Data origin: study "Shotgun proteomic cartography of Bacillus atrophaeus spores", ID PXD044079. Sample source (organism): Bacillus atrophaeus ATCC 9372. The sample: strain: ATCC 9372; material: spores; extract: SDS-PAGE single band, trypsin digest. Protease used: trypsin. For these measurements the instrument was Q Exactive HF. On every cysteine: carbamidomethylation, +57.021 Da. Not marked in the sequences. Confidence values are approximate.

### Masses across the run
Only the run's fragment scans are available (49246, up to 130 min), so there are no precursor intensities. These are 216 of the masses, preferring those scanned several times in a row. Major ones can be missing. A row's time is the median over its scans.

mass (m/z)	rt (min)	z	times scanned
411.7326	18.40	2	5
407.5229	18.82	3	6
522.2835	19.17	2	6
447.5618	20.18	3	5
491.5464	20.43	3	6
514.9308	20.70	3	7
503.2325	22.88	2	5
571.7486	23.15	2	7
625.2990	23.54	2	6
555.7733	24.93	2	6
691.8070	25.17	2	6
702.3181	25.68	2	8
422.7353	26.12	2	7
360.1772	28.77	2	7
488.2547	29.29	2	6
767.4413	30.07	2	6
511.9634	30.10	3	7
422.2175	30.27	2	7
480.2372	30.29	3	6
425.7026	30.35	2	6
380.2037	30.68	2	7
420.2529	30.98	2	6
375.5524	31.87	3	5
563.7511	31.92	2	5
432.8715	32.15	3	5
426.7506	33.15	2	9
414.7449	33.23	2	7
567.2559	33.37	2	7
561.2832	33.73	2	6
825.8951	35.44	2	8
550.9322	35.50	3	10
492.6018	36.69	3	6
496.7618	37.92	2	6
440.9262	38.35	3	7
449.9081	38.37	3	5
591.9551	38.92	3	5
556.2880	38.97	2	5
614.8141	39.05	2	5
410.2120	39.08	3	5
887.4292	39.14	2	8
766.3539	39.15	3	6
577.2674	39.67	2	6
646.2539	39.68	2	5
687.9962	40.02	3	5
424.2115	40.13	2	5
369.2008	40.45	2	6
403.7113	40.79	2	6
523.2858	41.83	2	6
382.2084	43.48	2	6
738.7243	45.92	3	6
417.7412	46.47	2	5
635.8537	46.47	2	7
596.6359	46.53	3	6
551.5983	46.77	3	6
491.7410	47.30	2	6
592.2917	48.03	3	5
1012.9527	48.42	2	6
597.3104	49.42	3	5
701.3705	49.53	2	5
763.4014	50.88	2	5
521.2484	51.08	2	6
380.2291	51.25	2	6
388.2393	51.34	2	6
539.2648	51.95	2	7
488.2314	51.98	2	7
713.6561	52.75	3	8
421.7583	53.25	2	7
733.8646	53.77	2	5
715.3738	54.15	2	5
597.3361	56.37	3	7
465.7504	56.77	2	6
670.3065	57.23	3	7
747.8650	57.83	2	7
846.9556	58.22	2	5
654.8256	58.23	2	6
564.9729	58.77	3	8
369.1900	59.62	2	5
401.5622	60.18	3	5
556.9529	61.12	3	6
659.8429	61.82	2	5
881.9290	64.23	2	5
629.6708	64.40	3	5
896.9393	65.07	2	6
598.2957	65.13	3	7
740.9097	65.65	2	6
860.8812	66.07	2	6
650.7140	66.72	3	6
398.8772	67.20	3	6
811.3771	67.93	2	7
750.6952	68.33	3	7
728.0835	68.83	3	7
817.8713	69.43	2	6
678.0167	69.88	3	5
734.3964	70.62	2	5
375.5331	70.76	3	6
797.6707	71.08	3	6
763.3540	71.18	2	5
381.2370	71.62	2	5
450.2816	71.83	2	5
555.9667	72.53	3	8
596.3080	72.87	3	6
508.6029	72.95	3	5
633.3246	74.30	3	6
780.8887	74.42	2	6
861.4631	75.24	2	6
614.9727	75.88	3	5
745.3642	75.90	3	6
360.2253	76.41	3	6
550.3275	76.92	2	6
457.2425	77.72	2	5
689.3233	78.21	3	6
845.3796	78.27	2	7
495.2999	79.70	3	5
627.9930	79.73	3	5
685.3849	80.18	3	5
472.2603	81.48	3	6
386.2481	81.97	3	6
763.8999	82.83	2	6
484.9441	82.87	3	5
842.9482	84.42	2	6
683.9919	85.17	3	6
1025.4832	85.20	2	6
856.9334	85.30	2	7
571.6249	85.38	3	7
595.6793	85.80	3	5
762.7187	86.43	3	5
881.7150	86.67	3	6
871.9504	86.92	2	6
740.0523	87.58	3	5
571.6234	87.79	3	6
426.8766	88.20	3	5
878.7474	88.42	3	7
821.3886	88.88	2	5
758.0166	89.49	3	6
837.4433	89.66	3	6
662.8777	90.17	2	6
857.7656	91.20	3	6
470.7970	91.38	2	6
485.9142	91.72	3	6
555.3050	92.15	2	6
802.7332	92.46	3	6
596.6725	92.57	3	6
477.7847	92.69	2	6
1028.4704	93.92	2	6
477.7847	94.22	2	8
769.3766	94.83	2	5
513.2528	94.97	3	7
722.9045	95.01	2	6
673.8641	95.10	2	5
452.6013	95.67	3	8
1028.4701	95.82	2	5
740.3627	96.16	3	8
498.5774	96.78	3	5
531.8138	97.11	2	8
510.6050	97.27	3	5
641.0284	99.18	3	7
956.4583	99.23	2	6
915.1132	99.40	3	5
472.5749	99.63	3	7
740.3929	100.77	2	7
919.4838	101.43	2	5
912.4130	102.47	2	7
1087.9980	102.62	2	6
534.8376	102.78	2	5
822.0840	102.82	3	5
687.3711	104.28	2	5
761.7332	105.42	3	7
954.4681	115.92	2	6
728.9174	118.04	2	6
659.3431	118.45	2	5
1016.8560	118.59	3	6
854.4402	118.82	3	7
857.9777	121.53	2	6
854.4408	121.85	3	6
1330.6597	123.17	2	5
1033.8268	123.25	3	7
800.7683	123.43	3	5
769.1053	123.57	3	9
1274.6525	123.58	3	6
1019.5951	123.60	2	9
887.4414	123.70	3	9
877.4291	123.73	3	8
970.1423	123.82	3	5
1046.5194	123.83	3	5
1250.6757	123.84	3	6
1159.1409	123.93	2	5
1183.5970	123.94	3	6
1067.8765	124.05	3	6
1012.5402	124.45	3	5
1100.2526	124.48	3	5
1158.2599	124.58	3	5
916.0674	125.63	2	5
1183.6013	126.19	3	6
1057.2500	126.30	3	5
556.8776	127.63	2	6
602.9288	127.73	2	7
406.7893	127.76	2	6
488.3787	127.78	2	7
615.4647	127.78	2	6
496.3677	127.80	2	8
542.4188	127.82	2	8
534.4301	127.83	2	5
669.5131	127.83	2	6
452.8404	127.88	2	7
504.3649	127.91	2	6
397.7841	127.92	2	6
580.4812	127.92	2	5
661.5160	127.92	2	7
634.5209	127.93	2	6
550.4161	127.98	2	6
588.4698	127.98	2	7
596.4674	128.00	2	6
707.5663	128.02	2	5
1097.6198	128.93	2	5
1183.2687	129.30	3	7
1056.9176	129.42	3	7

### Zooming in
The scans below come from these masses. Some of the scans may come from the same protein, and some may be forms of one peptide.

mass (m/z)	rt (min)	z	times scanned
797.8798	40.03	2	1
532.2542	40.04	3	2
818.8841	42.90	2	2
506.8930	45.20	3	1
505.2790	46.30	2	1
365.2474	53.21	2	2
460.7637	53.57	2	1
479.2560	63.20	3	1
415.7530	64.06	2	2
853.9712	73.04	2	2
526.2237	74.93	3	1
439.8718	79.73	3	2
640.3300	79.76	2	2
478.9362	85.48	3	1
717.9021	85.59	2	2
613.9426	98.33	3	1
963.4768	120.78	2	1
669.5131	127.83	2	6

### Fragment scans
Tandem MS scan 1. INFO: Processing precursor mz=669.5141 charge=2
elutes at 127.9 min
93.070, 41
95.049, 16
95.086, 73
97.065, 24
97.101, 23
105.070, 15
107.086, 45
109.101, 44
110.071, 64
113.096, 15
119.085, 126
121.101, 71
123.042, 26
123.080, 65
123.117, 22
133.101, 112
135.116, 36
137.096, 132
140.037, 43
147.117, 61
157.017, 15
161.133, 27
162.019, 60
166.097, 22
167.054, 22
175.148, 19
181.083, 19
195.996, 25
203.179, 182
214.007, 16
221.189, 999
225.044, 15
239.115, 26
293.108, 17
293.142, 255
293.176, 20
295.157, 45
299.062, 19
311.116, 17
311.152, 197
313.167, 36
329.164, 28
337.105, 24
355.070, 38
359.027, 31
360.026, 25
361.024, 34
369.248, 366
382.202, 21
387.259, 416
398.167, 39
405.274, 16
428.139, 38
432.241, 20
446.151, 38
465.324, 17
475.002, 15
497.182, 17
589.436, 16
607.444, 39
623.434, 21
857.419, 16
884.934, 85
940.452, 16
Potential peptides: unidentified

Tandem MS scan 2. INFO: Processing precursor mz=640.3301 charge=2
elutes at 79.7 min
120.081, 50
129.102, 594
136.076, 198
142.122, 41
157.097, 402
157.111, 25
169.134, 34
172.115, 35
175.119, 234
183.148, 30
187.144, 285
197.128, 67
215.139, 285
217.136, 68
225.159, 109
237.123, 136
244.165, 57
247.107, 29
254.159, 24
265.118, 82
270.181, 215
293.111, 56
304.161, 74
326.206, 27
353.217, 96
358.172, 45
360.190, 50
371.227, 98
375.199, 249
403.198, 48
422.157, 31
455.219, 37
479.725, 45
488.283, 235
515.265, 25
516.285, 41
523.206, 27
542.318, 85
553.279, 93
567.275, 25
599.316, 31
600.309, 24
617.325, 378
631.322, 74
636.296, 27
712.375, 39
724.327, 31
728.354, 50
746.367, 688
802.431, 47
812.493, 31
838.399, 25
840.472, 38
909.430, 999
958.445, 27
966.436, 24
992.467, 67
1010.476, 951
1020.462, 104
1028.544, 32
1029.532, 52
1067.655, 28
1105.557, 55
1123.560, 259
Potential peptides:
* GVLTYEEIAER (0.99)
Source protein: RNA polymerase sigma factor SigA (sigA, A0ABM5LZD1)
Ions assigned:
mz,ion
129.102,a2
136.076,Imm-Y
157.097,b2
175.119,y1
187.144,internal LT-CO
197.128,internal LT-H2O
215.139,internal LT
237.123,internal TY-CO
247.107,internal TY-H2O
265.118,internal TY
270.181,b3
293.111,internal YE
304.161,y2
353.217,b4-H2O
358.172,y3-NH3
371.227,b4
375.199,y3
422.157,internal YEE
455.219,y7²⁺
488.283,y4
516.285,b5-H2O
523.206,internal TYEE
553.279,y9-H2O²⁺
599.316,y5-H2O
617.325,y5
631.322,precursor-H2O²⁺
728.354,y6-H2O
746.367,y6
909.430,y7
992.467,y8-H2O
1010.476,y8
1123.560,y9

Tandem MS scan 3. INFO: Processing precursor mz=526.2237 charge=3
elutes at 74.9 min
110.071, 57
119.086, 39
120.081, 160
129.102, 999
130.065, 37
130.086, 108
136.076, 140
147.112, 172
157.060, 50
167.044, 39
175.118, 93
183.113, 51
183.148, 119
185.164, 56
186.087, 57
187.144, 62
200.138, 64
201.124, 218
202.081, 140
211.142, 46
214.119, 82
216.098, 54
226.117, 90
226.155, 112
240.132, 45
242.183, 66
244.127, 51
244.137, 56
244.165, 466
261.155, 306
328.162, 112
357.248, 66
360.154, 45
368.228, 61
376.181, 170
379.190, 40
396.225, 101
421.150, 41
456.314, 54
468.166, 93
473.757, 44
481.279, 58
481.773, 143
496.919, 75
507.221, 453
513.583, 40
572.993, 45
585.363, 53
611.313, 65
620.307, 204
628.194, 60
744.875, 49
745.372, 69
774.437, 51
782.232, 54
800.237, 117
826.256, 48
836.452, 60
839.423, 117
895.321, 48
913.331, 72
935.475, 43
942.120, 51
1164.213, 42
Potential peptides: unknown

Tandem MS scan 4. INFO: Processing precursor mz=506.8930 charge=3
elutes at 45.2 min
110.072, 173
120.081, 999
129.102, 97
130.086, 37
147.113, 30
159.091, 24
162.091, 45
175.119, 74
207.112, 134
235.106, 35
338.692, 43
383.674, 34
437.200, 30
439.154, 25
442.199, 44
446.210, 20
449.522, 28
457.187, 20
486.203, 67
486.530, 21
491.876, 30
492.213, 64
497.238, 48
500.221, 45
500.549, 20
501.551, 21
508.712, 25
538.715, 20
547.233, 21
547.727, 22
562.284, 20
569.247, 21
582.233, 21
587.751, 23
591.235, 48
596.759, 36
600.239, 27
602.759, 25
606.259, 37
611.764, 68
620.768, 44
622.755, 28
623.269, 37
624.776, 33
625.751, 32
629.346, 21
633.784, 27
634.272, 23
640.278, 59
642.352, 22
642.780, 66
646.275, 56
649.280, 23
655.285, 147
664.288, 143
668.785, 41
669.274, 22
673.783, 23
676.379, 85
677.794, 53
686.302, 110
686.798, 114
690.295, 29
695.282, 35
Potential peptides: unidentified

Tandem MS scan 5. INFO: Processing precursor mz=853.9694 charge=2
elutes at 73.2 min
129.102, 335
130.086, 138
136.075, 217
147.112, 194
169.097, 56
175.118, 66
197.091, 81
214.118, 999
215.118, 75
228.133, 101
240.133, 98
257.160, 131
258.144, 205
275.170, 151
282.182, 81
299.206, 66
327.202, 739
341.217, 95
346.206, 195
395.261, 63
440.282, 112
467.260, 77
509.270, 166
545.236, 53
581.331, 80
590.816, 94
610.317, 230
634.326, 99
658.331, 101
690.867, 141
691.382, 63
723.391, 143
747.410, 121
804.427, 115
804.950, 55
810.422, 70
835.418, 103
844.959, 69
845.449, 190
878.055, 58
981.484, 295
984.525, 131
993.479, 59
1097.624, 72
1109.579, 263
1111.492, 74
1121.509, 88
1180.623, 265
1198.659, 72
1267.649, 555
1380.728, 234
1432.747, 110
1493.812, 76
Potential peptides:
* VNLLSAKEEITYAQK (0.99)
Source protein: RNA polymerase sigma factor SigA (sigA, A0ABM5LZD1)
Ions assigned:
mz,ion
129.102,y1-H2O
130.086,y1-NH3
136.075,Imm-Y
147.112,y1
197.091,b2-NH3
214.118,b2
228.133,internal NL
257.160,y2-H2O
258.144,y2-NH3
275.170,y2
299.206,a3
327.202,b3
341.217,internal NLL
346.206,y3
440.282,b4
509.270,y4
581.331,b6-NH3
590.816,y10²⁺
610.317,y5
634.326,y11²⁺
690.867,y12²⁺
723.391,y6
747.410,y13²⁺
804.427,y14²⁺
835.418,y7-NH3
844.959,precursor-H2O²⁺
845.449,precursor-NH3²⁺
981.484,y8
984.525,b9
1097.624,b10
1109.579,y9
1180.623,y10
1198.659,b11
1267.649,y11
1380.728,y12
1432.747,b13
1493.812,y13

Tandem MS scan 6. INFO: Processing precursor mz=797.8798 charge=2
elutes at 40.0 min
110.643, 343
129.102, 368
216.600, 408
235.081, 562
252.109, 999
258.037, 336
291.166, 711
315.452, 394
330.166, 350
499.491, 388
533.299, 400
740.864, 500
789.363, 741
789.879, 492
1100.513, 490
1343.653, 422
Potential peptides:
* NHDKEFYQEIGSK (0.90)
Source protein: General stress protein (BATR1942_20930, A0ABM5M4H7)
Ions assigned:
mz,ion
129.102,y1-H2O
235.081,b2-NH3
252.109,b2
291.166,y3
533.299,y5
740.864,y12²⁺
789.363,precursor-NH3²⁺
1100.513,y9
1343.653,y11

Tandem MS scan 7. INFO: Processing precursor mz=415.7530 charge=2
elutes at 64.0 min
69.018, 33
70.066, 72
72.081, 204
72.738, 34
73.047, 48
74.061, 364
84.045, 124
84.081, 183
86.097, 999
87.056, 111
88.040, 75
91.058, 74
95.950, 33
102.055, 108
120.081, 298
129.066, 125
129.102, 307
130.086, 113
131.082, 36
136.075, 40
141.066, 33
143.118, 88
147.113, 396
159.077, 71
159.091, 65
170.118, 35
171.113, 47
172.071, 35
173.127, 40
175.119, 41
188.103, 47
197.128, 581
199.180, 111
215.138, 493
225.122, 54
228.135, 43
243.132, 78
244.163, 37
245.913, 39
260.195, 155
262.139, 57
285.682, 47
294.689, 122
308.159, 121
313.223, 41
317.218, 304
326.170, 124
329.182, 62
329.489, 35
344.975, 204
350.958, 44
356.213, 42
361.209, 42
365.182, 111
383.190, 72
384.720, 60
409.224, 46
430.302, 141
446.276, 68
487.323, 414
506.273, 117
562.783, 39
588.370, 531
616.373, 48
Potential peptides:
* EITGLGLK (0.99)
Source protein: Large ribosomal subunit protein bL12 (rplL, A0ABN3ZFD1)
Ions assigned:
mz,ion
74.061,Imm-T
84.045,Imm-E-H2O
84.081,Imm-K-NH3
86.097,Imm-L/I
102.055,a1
129.102,y1-H2O
130.086,y1-NH3
131.082,internal TG-CO
141.066,internal TG-H2O
143.118,internal GL-CO
147.113,y1
159.077,internal TG
171.113,internal GL
215.138,a2
225.122,b2-H2O
228.135,internal GLG
243.132,b2
244.163,y5²⁺
260.195,y2
285.682,y6-H2O²⁺
294.689,y6²⁺
317.218,y3
326.170,b3-H2O
329.182,internal TGLG
383.190,b4-H2O
430.302,y4
487.323,y5
588.370,y6

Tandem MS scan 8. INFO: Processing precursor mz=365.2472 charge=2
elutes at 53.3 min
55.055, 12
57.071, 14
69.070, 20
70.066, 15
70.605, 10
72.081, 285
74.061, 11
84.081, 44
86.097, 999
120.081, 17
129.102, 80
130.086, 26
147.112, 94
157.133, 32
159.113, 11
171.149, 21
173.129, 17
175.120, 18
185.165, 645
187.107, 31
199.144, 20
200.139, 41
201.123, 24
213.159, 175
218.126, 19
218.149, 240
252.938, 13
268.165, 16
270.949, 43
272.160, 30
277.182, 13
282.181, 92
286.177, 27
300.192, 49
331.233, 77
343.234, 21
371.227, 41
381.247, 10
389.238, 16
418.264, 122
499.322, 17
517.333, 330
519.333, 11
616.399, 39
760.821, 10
Potential peptides:
* LVVSIAK (0.99)
Source protein: RNA polymerase sigma factor SigA (sigA, A0ABM5LZD1)
Ions assigned:
mz,ion
72.081,Imm-V
84.081,Imm-K-NH3
86.097,Imm-L/I
129.102,y1-H2O
130.086,y1-NH3
147.112,y1
159.113,internal VS-CO
171.149,internal VV-CO
185.165,a2
187.107,internal VS
199.144,internal VV
200.139,y2-H2O
201.123,y2-NH3
213.159,b2
218.149,y2
268.165,internal VVS-H2O
272.160,internal SIA
286.177,internal VVS
300.192,y6-NH3²⁺
331.233,y3
371.227,internal VSIA
381.247,b4-H2O
418.264,y4
499.322,y5-H2O
517.333,y5
616.399,y6

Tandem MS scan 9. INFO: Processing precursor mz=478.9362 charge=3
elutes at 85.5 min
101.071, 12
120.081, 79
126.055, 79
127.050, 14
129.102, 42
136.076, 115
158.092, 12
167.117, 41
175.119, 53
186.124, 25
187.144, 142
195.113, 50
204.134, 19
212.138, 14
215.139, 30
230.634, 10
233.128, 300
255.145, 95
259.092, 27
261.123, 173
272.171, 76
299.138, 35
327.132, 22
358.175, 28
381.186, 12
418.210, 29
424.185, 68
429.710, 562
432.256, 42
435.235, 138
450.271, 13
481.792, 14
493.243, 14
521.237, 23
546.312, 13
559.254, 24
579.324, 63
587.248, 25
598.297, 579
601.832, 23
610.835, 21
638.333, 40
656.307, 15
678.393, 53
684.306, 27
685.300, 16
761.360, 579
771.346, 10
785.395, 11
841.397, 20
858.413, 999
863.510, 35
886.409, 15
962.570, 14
Potential peptides:
* TLEEVGKVFGVTR (0.90)
Source protein: RNA polymerase sigma factor SigA (sigA, A0ABM5LZD1)
Ions assigned:
mz,ion
120.081,Imm-F
158.092,y1-NH3
175.119,y1
187.144,a2
215.139,b2
432.256,y4
481.792,y9²⁺
546.312,y10²⁺
579.324,y5
601.832,y11-H2O²⁺
610.835,y11²⁺
678.393,y6
863.510,y8
962.570,y9

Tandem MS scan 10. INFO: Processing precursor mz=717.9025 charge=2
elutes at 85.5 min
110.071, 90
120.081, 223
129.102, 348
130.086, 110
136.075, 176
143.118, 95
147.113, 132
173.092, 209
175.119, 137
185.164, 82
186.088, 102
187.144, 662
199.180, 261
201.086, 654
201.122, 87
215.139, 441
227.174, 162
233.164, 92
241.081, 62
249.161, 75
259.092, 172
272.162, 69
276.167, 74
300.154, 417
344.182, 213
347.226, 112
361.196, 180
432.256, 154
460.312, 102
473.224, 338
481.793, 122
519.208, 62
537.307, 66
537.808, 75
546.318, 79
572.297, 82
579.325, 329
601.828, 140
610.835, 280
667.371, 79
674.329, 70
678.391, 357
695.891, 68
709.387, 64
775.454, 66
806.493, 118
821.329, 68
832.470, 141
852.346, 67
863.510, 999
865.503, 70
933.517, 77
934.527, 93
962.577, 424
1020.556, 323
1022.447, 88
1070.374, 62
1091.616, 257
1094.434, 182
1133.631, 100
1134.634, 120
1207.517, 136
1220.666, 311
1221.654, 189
The same neutral mass as scan 9, at another charge and at about the same time. The peaks in common include scan 9's y4, y5, y6, y8, y9, y9²⁺, y10²⁺ and y11²⁺.
Potential peptides:
* TLEEVGKVFGVTR (0.99)
Source protein: RNA polymerase sigma factor SigA (sigA, A0ABM5LZD1)
Ions assigned:
mz,ion
120.081,Imm-F
175.119,y1
187.144,a2
201.122,internal VT
215.139,b2
241.081,internal EE-H2O
259.092,internal EE
276.167,y2
344.182,b3
432.256,y4
473.224,b4
481.793,y9²⁺
537.307,y10-H2O²⁺
537.808,y10-H2O²⁺ isotope
546.318,y10²⁺
572.297,b5
579.325,y5
601.828,y11-H2O²⁺
610.835,y11²⁺
667.371,y12²⁺
678.391,y6
709.387,precursor-NH3²⁺
806.493,y7
863.510,y8
962.577,y9
1091.616,y10
1220.666,y11

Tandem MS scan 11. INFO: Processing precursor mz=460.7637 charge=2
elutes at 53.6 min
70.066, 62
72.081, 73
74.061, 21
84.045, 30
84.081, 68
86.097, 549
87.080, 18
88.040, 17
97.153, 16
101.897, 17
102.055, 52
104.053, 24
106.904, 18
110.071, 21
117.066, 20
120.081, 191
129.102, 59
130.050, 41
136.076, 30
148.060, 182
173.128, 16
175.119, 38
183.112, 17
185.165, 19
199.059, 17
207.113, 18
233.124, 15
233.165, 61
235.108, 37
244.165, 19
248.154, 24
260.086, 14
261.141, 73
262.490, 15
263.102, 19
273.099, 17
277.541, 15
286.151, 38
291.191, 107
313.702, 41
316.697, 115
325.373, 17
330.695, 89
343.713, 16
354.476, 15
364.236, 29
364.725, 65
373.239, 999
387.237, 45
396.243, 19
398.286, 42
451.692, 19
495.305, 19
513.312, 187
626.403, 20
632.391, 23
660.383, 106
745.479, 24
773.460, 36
Potential peptides:
* RLKDFLE (0.95)
Source protein: RNA polymerase sigma factor SigA (sigA, A0ABM5LZD1)
Ions assigned:
mz,ion
84.045,Imm-E-H2O
84.081,Imm-K-NH3
86.097,Imm-L/I
88.040,Imm-D
102.055,Imm-E
120.081,Imm-F
130.050,y1-H2O
148.060,y1
248.154,b4-H2O²⁺
261.141,y2
330.695,b5²⁺
387.237,b6²⁺
398.286,b3
495.305,b4-H2O
513.312,b4
660.383,b5
773.460,b6

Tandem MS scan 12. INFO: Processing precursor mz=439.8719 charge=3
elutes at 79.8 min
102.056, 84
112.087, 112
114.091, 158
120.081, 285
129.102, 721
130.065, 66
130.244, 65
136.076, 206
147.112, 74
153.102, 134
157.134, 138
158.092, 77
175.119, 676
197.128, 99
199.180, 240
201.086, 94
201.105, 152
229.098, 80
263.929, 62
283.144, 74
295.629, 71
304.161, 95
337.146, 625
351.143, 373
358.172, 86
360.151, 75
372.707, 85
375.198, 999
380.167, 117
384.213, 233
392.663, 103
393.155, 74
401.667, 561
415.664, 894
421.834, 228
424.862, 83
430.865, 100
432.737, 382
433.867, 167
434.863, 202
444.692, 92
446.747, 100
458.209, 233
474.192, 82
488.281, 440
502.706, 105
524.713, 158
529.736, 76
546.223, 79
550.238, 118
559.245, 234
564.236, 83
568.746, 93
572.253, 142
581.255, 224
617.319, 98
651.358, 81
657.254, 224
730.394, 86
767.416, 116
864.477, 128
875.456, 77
Against scan 2, the neutral mass is about 37.95 Da heavier. Shared peaks include scan 2's y1, y2, y3, y4 and y5. Moved by the same mass, divided by the ion's charge: scan 2's y7²⁺ to 474.192.
Potential peptides:
* GVLTYEEIAER with a calcium ion in place of two protons (+37.947 Da) (unlocalised) (0.90)
Source protein: RNA polymerase sigma factor SigA (sigA, A0ABM5LZD1)
Ions assigned:
mz,ion
102.056,Imm-E
112.087,Imm-R-NH3
129.102,a2
136.076,Imm-Y
158.092,y1-NH3
175.119,y1
304.161,y2
358.172,y3-NH3
375.198,y3
392.663,y6²⁺
433.867,precursor-H2O³⁺
474.192,y7²⁺
488.281,y4
524.713,y8²⁺
572.253,y9-H2O²⁺
581.255,y9²⁺
617.319,y5

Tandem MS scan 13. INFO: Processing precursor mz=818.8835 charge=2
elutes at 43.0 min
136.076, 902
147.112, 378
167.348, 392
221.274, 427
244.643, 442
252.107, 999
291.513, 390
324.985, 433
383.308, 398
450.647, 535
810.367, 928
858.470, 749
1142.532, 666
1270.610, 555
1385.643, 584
Potential peptides:
* NHDKEFYQEIGEK (0.90)
Source protein: General stress protein (BATR1942_20930, A0ABM5M4H7)
Ions assigned:
mz,ion
136.076,Imm-Y
147.112,y1
252.107,b2
810.367,precursor-NH3²⁺
1142.532,y9
1270.610,y10
1385.643,y11

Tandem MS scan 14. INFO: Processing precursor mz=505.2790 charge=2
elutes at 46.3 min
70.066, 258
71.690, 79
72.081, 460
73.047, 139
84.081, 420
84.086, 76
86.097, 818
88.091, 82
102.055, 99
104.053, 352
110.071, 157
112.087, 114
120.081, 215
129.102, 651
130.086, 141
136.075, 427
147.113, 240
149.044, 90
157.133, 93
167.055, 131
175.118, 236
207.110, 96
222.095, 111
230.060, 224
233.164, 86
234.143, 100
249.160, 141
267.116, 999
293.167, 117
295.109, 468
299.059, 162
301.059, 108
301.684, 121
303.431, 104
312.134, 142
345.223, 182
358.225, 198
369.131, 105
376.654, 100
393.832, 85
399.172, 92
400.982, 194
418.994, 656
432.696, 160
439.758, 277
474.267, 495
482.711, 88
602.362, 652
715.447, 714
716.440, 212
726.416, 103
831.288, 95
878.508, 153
Potential peptides:
* MYLKEIGR (0.99)
Source protein: RNA polymerase sigma factor SigA (sigA, A0ABM5LZD1)
Ions assigned:
mz,ion
84.081,Imm-K-NH3
86.097,Imm-L/I
102.055,Imm-E
104.053,Imm-M
112.087,Imm-R-NH3
136.075,Imm-Y
175.118,y1
267.116,a2
293.167,y5-NH3²⁺
295.109,b2
301.684,y5²⁺
345.223,y3
358.225,y6²⁺
439.758,y7²⁺
474.267,y4
602.362,y5
715.447,y6
878.508,y7

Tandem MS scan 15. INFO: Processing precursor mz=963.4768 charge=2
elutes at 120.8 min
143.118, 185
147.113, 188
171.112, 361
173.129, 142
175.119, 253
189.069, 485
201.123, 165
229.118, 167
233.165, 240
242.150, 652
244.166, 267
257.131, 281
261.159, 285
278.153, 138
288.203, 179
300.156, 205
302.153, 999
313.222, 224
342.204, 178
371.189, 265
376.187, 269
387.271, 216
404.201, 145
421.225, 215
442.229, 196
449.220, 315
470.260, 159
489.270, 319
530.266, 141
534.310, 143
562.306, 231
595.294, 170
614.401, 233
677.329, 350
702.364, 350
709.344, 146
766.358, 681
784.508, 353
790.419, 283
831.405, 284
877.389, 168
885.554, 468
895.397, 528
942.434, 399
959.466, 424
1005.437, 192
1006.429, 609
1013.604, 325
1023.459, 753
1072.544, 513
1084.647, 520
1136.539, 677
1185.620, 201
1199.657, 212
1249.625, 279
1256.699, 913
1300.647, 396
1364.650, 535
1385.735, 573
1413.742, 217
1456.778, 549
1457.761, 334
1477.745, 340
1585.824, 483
Potential peptides:
* GMLFLDLIQEGNM[+15.9949]GLMK (0.95)
* GMLFLDLIQEGNMGLM[+15.9949]K (0.05)
Positional isomers that this scan does not fully resolve.
Source protein: RNA polymerase sigma factor SigA (sigA, A0ABM5LZD1)
Ions assigned for the leading candidate:
mz,ion
147.113,y1
189.069,b2
278.153,y2
302.153,b3
342.204,internal LDL
371.189,internal IQE
376.187,internal FLD
421.225,a4
449.220,b4
470.260,internal DLIQ
489.270,internal LFLD
534.310,a5
562.306,b5
595.294,y5
677.329,b6
702.364,y7-CH4SO
709.344,y6
766.358,y7
790.419,b7
831.405,y8-CH4SO
877.389,y8-H2O
895.397,y8
959.466,y9-CH4SO
1006.429,y9-NH3
1023.459,y9
1072.544,y10-CH4SO
1136.539,y10
1249.625,y11
1364.650,y12
1413.742,y13-CH4SO
1477.745,y13

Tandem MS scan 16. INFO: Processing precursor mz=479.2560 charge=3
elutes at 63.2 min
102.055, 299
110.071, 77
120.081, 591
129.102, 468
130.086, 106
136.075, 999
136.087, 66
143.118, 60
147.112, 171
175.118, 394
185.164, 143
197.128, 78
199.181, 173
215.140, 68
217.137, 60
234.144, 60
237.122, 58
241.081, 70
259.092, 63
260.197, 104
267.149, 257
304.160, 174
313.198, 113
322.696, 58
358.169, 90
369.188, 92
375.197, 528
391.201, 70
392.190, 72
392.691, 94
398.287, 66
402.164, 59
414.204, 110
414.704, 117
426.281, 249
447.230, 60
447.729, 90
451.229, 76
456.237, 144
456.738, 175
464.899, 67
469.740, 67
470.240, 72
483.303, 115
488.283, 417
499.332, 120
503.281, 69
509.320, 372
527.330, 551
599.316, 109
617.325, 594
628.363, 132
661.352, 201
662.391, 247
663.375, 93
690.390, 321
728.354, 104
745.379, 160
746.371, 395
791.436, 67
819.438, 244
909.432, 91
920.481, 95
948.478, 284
Compared with scan 2, the neutral mass is about 156.10 Da heavier. Recurring here: scan 2's y1, y2, y3, y4, y5, y6 and y7. Shifted by that mass: scan 2's b2 to 313.198 (b3 here), b3 to 426.281 (b4 here), b4 to 527.330 (b5 here).
Potential peptides:
* RGVLTYEEIAER (0.99)
Source protein: RNA polymerase sigma factor SigA (sigA, A0ABM5LZD1)
Ions assigned:
mz,ion
102.055,Imm-E
136.075,Imm-Y
175.118,y1
197.128,internal LT-H2O
215.140,internal LT
241.081,internal EE-H2O
259.092,internal EE
304.160,y2
313.198,b3
358.169,y3-NH3
375.197,y3
398.287,a4
426.281,b4
488.283,y4
499.332,a5
509.320,b5-H2O
527.330,b5
599.316,y5-H2O
617.325,y5
690.390,b6
728.354,y6-H2O
746.371,y6
791.436,a7
819.438,b7
909.432,y7
920.481,a8
948.478,b8

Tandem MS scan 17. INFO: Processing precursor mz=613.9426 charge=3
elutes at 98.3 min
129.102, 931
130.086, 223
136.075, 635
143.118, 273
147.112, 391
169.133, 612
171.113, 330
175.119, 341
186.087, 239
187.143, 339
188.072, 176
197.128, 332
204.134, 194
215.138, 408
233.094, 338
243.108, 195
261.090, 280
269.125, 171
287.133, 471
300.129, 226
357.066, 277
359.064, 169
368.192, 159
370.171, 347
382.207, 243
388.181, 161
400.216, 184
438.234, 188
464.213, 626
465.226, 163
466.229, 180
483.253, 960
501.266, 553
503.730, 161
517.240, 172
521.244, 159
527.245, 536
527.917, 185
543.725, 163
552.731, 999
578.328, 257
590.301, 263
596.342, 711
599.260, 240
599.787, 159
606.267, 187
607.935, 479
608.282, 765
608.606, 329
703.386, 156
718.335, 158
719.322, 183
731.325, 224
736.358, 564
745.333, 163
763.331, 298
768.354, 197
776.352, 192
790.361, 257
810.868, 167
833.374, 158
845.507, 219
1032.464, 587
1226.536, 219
Potential peptides: unidentified

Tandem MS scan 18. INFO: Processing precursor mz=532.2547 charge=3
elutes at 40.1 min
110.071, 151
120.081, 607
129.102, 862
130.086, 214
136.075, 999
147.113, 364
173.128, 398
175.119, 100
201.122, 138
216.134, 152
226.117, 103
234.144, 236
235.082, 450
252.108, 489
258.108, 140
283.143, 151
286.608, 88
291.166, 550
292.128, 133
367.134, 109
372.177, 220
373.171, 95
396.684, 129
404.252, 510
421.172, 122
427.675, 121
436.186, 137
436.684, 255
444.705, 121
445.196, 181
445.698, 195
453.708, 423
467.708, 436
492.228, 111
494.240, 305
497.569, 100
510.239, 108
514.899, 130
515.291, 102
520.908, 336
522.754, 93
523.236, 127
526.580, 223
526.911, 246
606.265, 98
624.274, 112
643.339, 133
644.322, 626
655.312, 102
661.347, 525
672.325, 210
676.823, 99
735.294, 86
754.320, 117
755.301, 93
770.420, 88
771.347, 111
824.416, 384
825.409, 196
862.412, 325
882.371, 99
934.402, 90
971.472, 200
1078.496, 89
Potential peptides:
* NHDKEFYQEIGSK (0.99)
Source protein: General stress protein (BATR1942_20930, A0ABM5M4H7)
Ions assigned:
mz,ion
110.071,Imm-H
120.081,Imm-F
129.102,y1-H2O
130.086,y1-NH3
136.075,Imm-Y
147.113,y1
216.134,y2-H2O
234.144,y2
235.082,b2-NH3
252.108,b2
258.108,internal QE
291.166,y3
292.128,internal YQ
367.134,b3
373.171,internal DKE
404.252,y4
421.172,internal YQE
467.708,b7²⁺
494.240,y12³⁺
526.580,precursor-NH3³⁺
526.911,precursor-NH3³⁺ isotope
606.265,b5-H2O
624.274,b5
643.339,y6-H2O
644.322,y6-NH3
661.347,y6
672.325,y11²⁺
754.320,b6-NH3
771.347,b6
824.416,y7
934.402,b7
971.472,y8

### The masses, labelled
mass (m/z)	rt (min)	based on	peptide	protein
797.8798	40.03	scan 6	NHDKEFYQEIGSK	General stress protein (A0ABM5M4H7)
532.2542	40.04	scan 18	NHDKEFYQEIGSK	General stress protein (A0ABM5M4H7)
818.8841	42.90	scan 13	NHDKEFYQEIGEK	General stress protein (A0ABM5M4H7)
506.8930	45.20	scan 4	unknown	-
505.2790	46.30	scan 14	MYLKEIGR	sigA
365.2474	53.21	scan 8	LVVSIAK	sigA
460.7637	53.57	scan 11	RLKDFLE	sigA
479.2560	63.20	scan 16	RGVLTYEEIAER	sigA
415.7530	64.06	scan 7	EITGLGLK	rplL
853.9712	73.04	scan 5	VNLLSAKEEITYAQK	sigA
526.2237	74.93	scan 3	unknown	-
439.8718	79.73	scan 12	GVLTYEEIAER with a calcium ion in place of two protons (+37.947 Da); the site is not settled	sigA
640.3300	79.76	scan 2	GVLTYEEIAER	sigA
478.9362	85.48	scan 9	TLEEVGKVFGVTR	sigA
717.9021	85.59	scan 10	TLEEVGKVFGVTR	sigA
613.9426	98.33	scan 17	unknown	-
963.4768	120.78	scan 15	GMLFLDLIQEGNM[+15.9949]GLMK (site uncertain)	sigA
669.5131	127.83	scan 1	unknown	-

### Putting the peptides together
- Scans 2, 5, 8, 9, 10, 11, 12, 14, 15 and 16: 8 peptides of RNA polymerase sigma factor SigA (sigA, A0ABM5LZD1). These scans cover residues 29-40, 106-128, 147-153, 159-175, 333-345 and 367-373 of its 373 residues.
- Scans 6, 13 and 18: 2 peptides of General stress protein (BATR1942_20930, A0ABM5M4H7). These scans cover residues 23-35 and 43-55 of its 64 residues.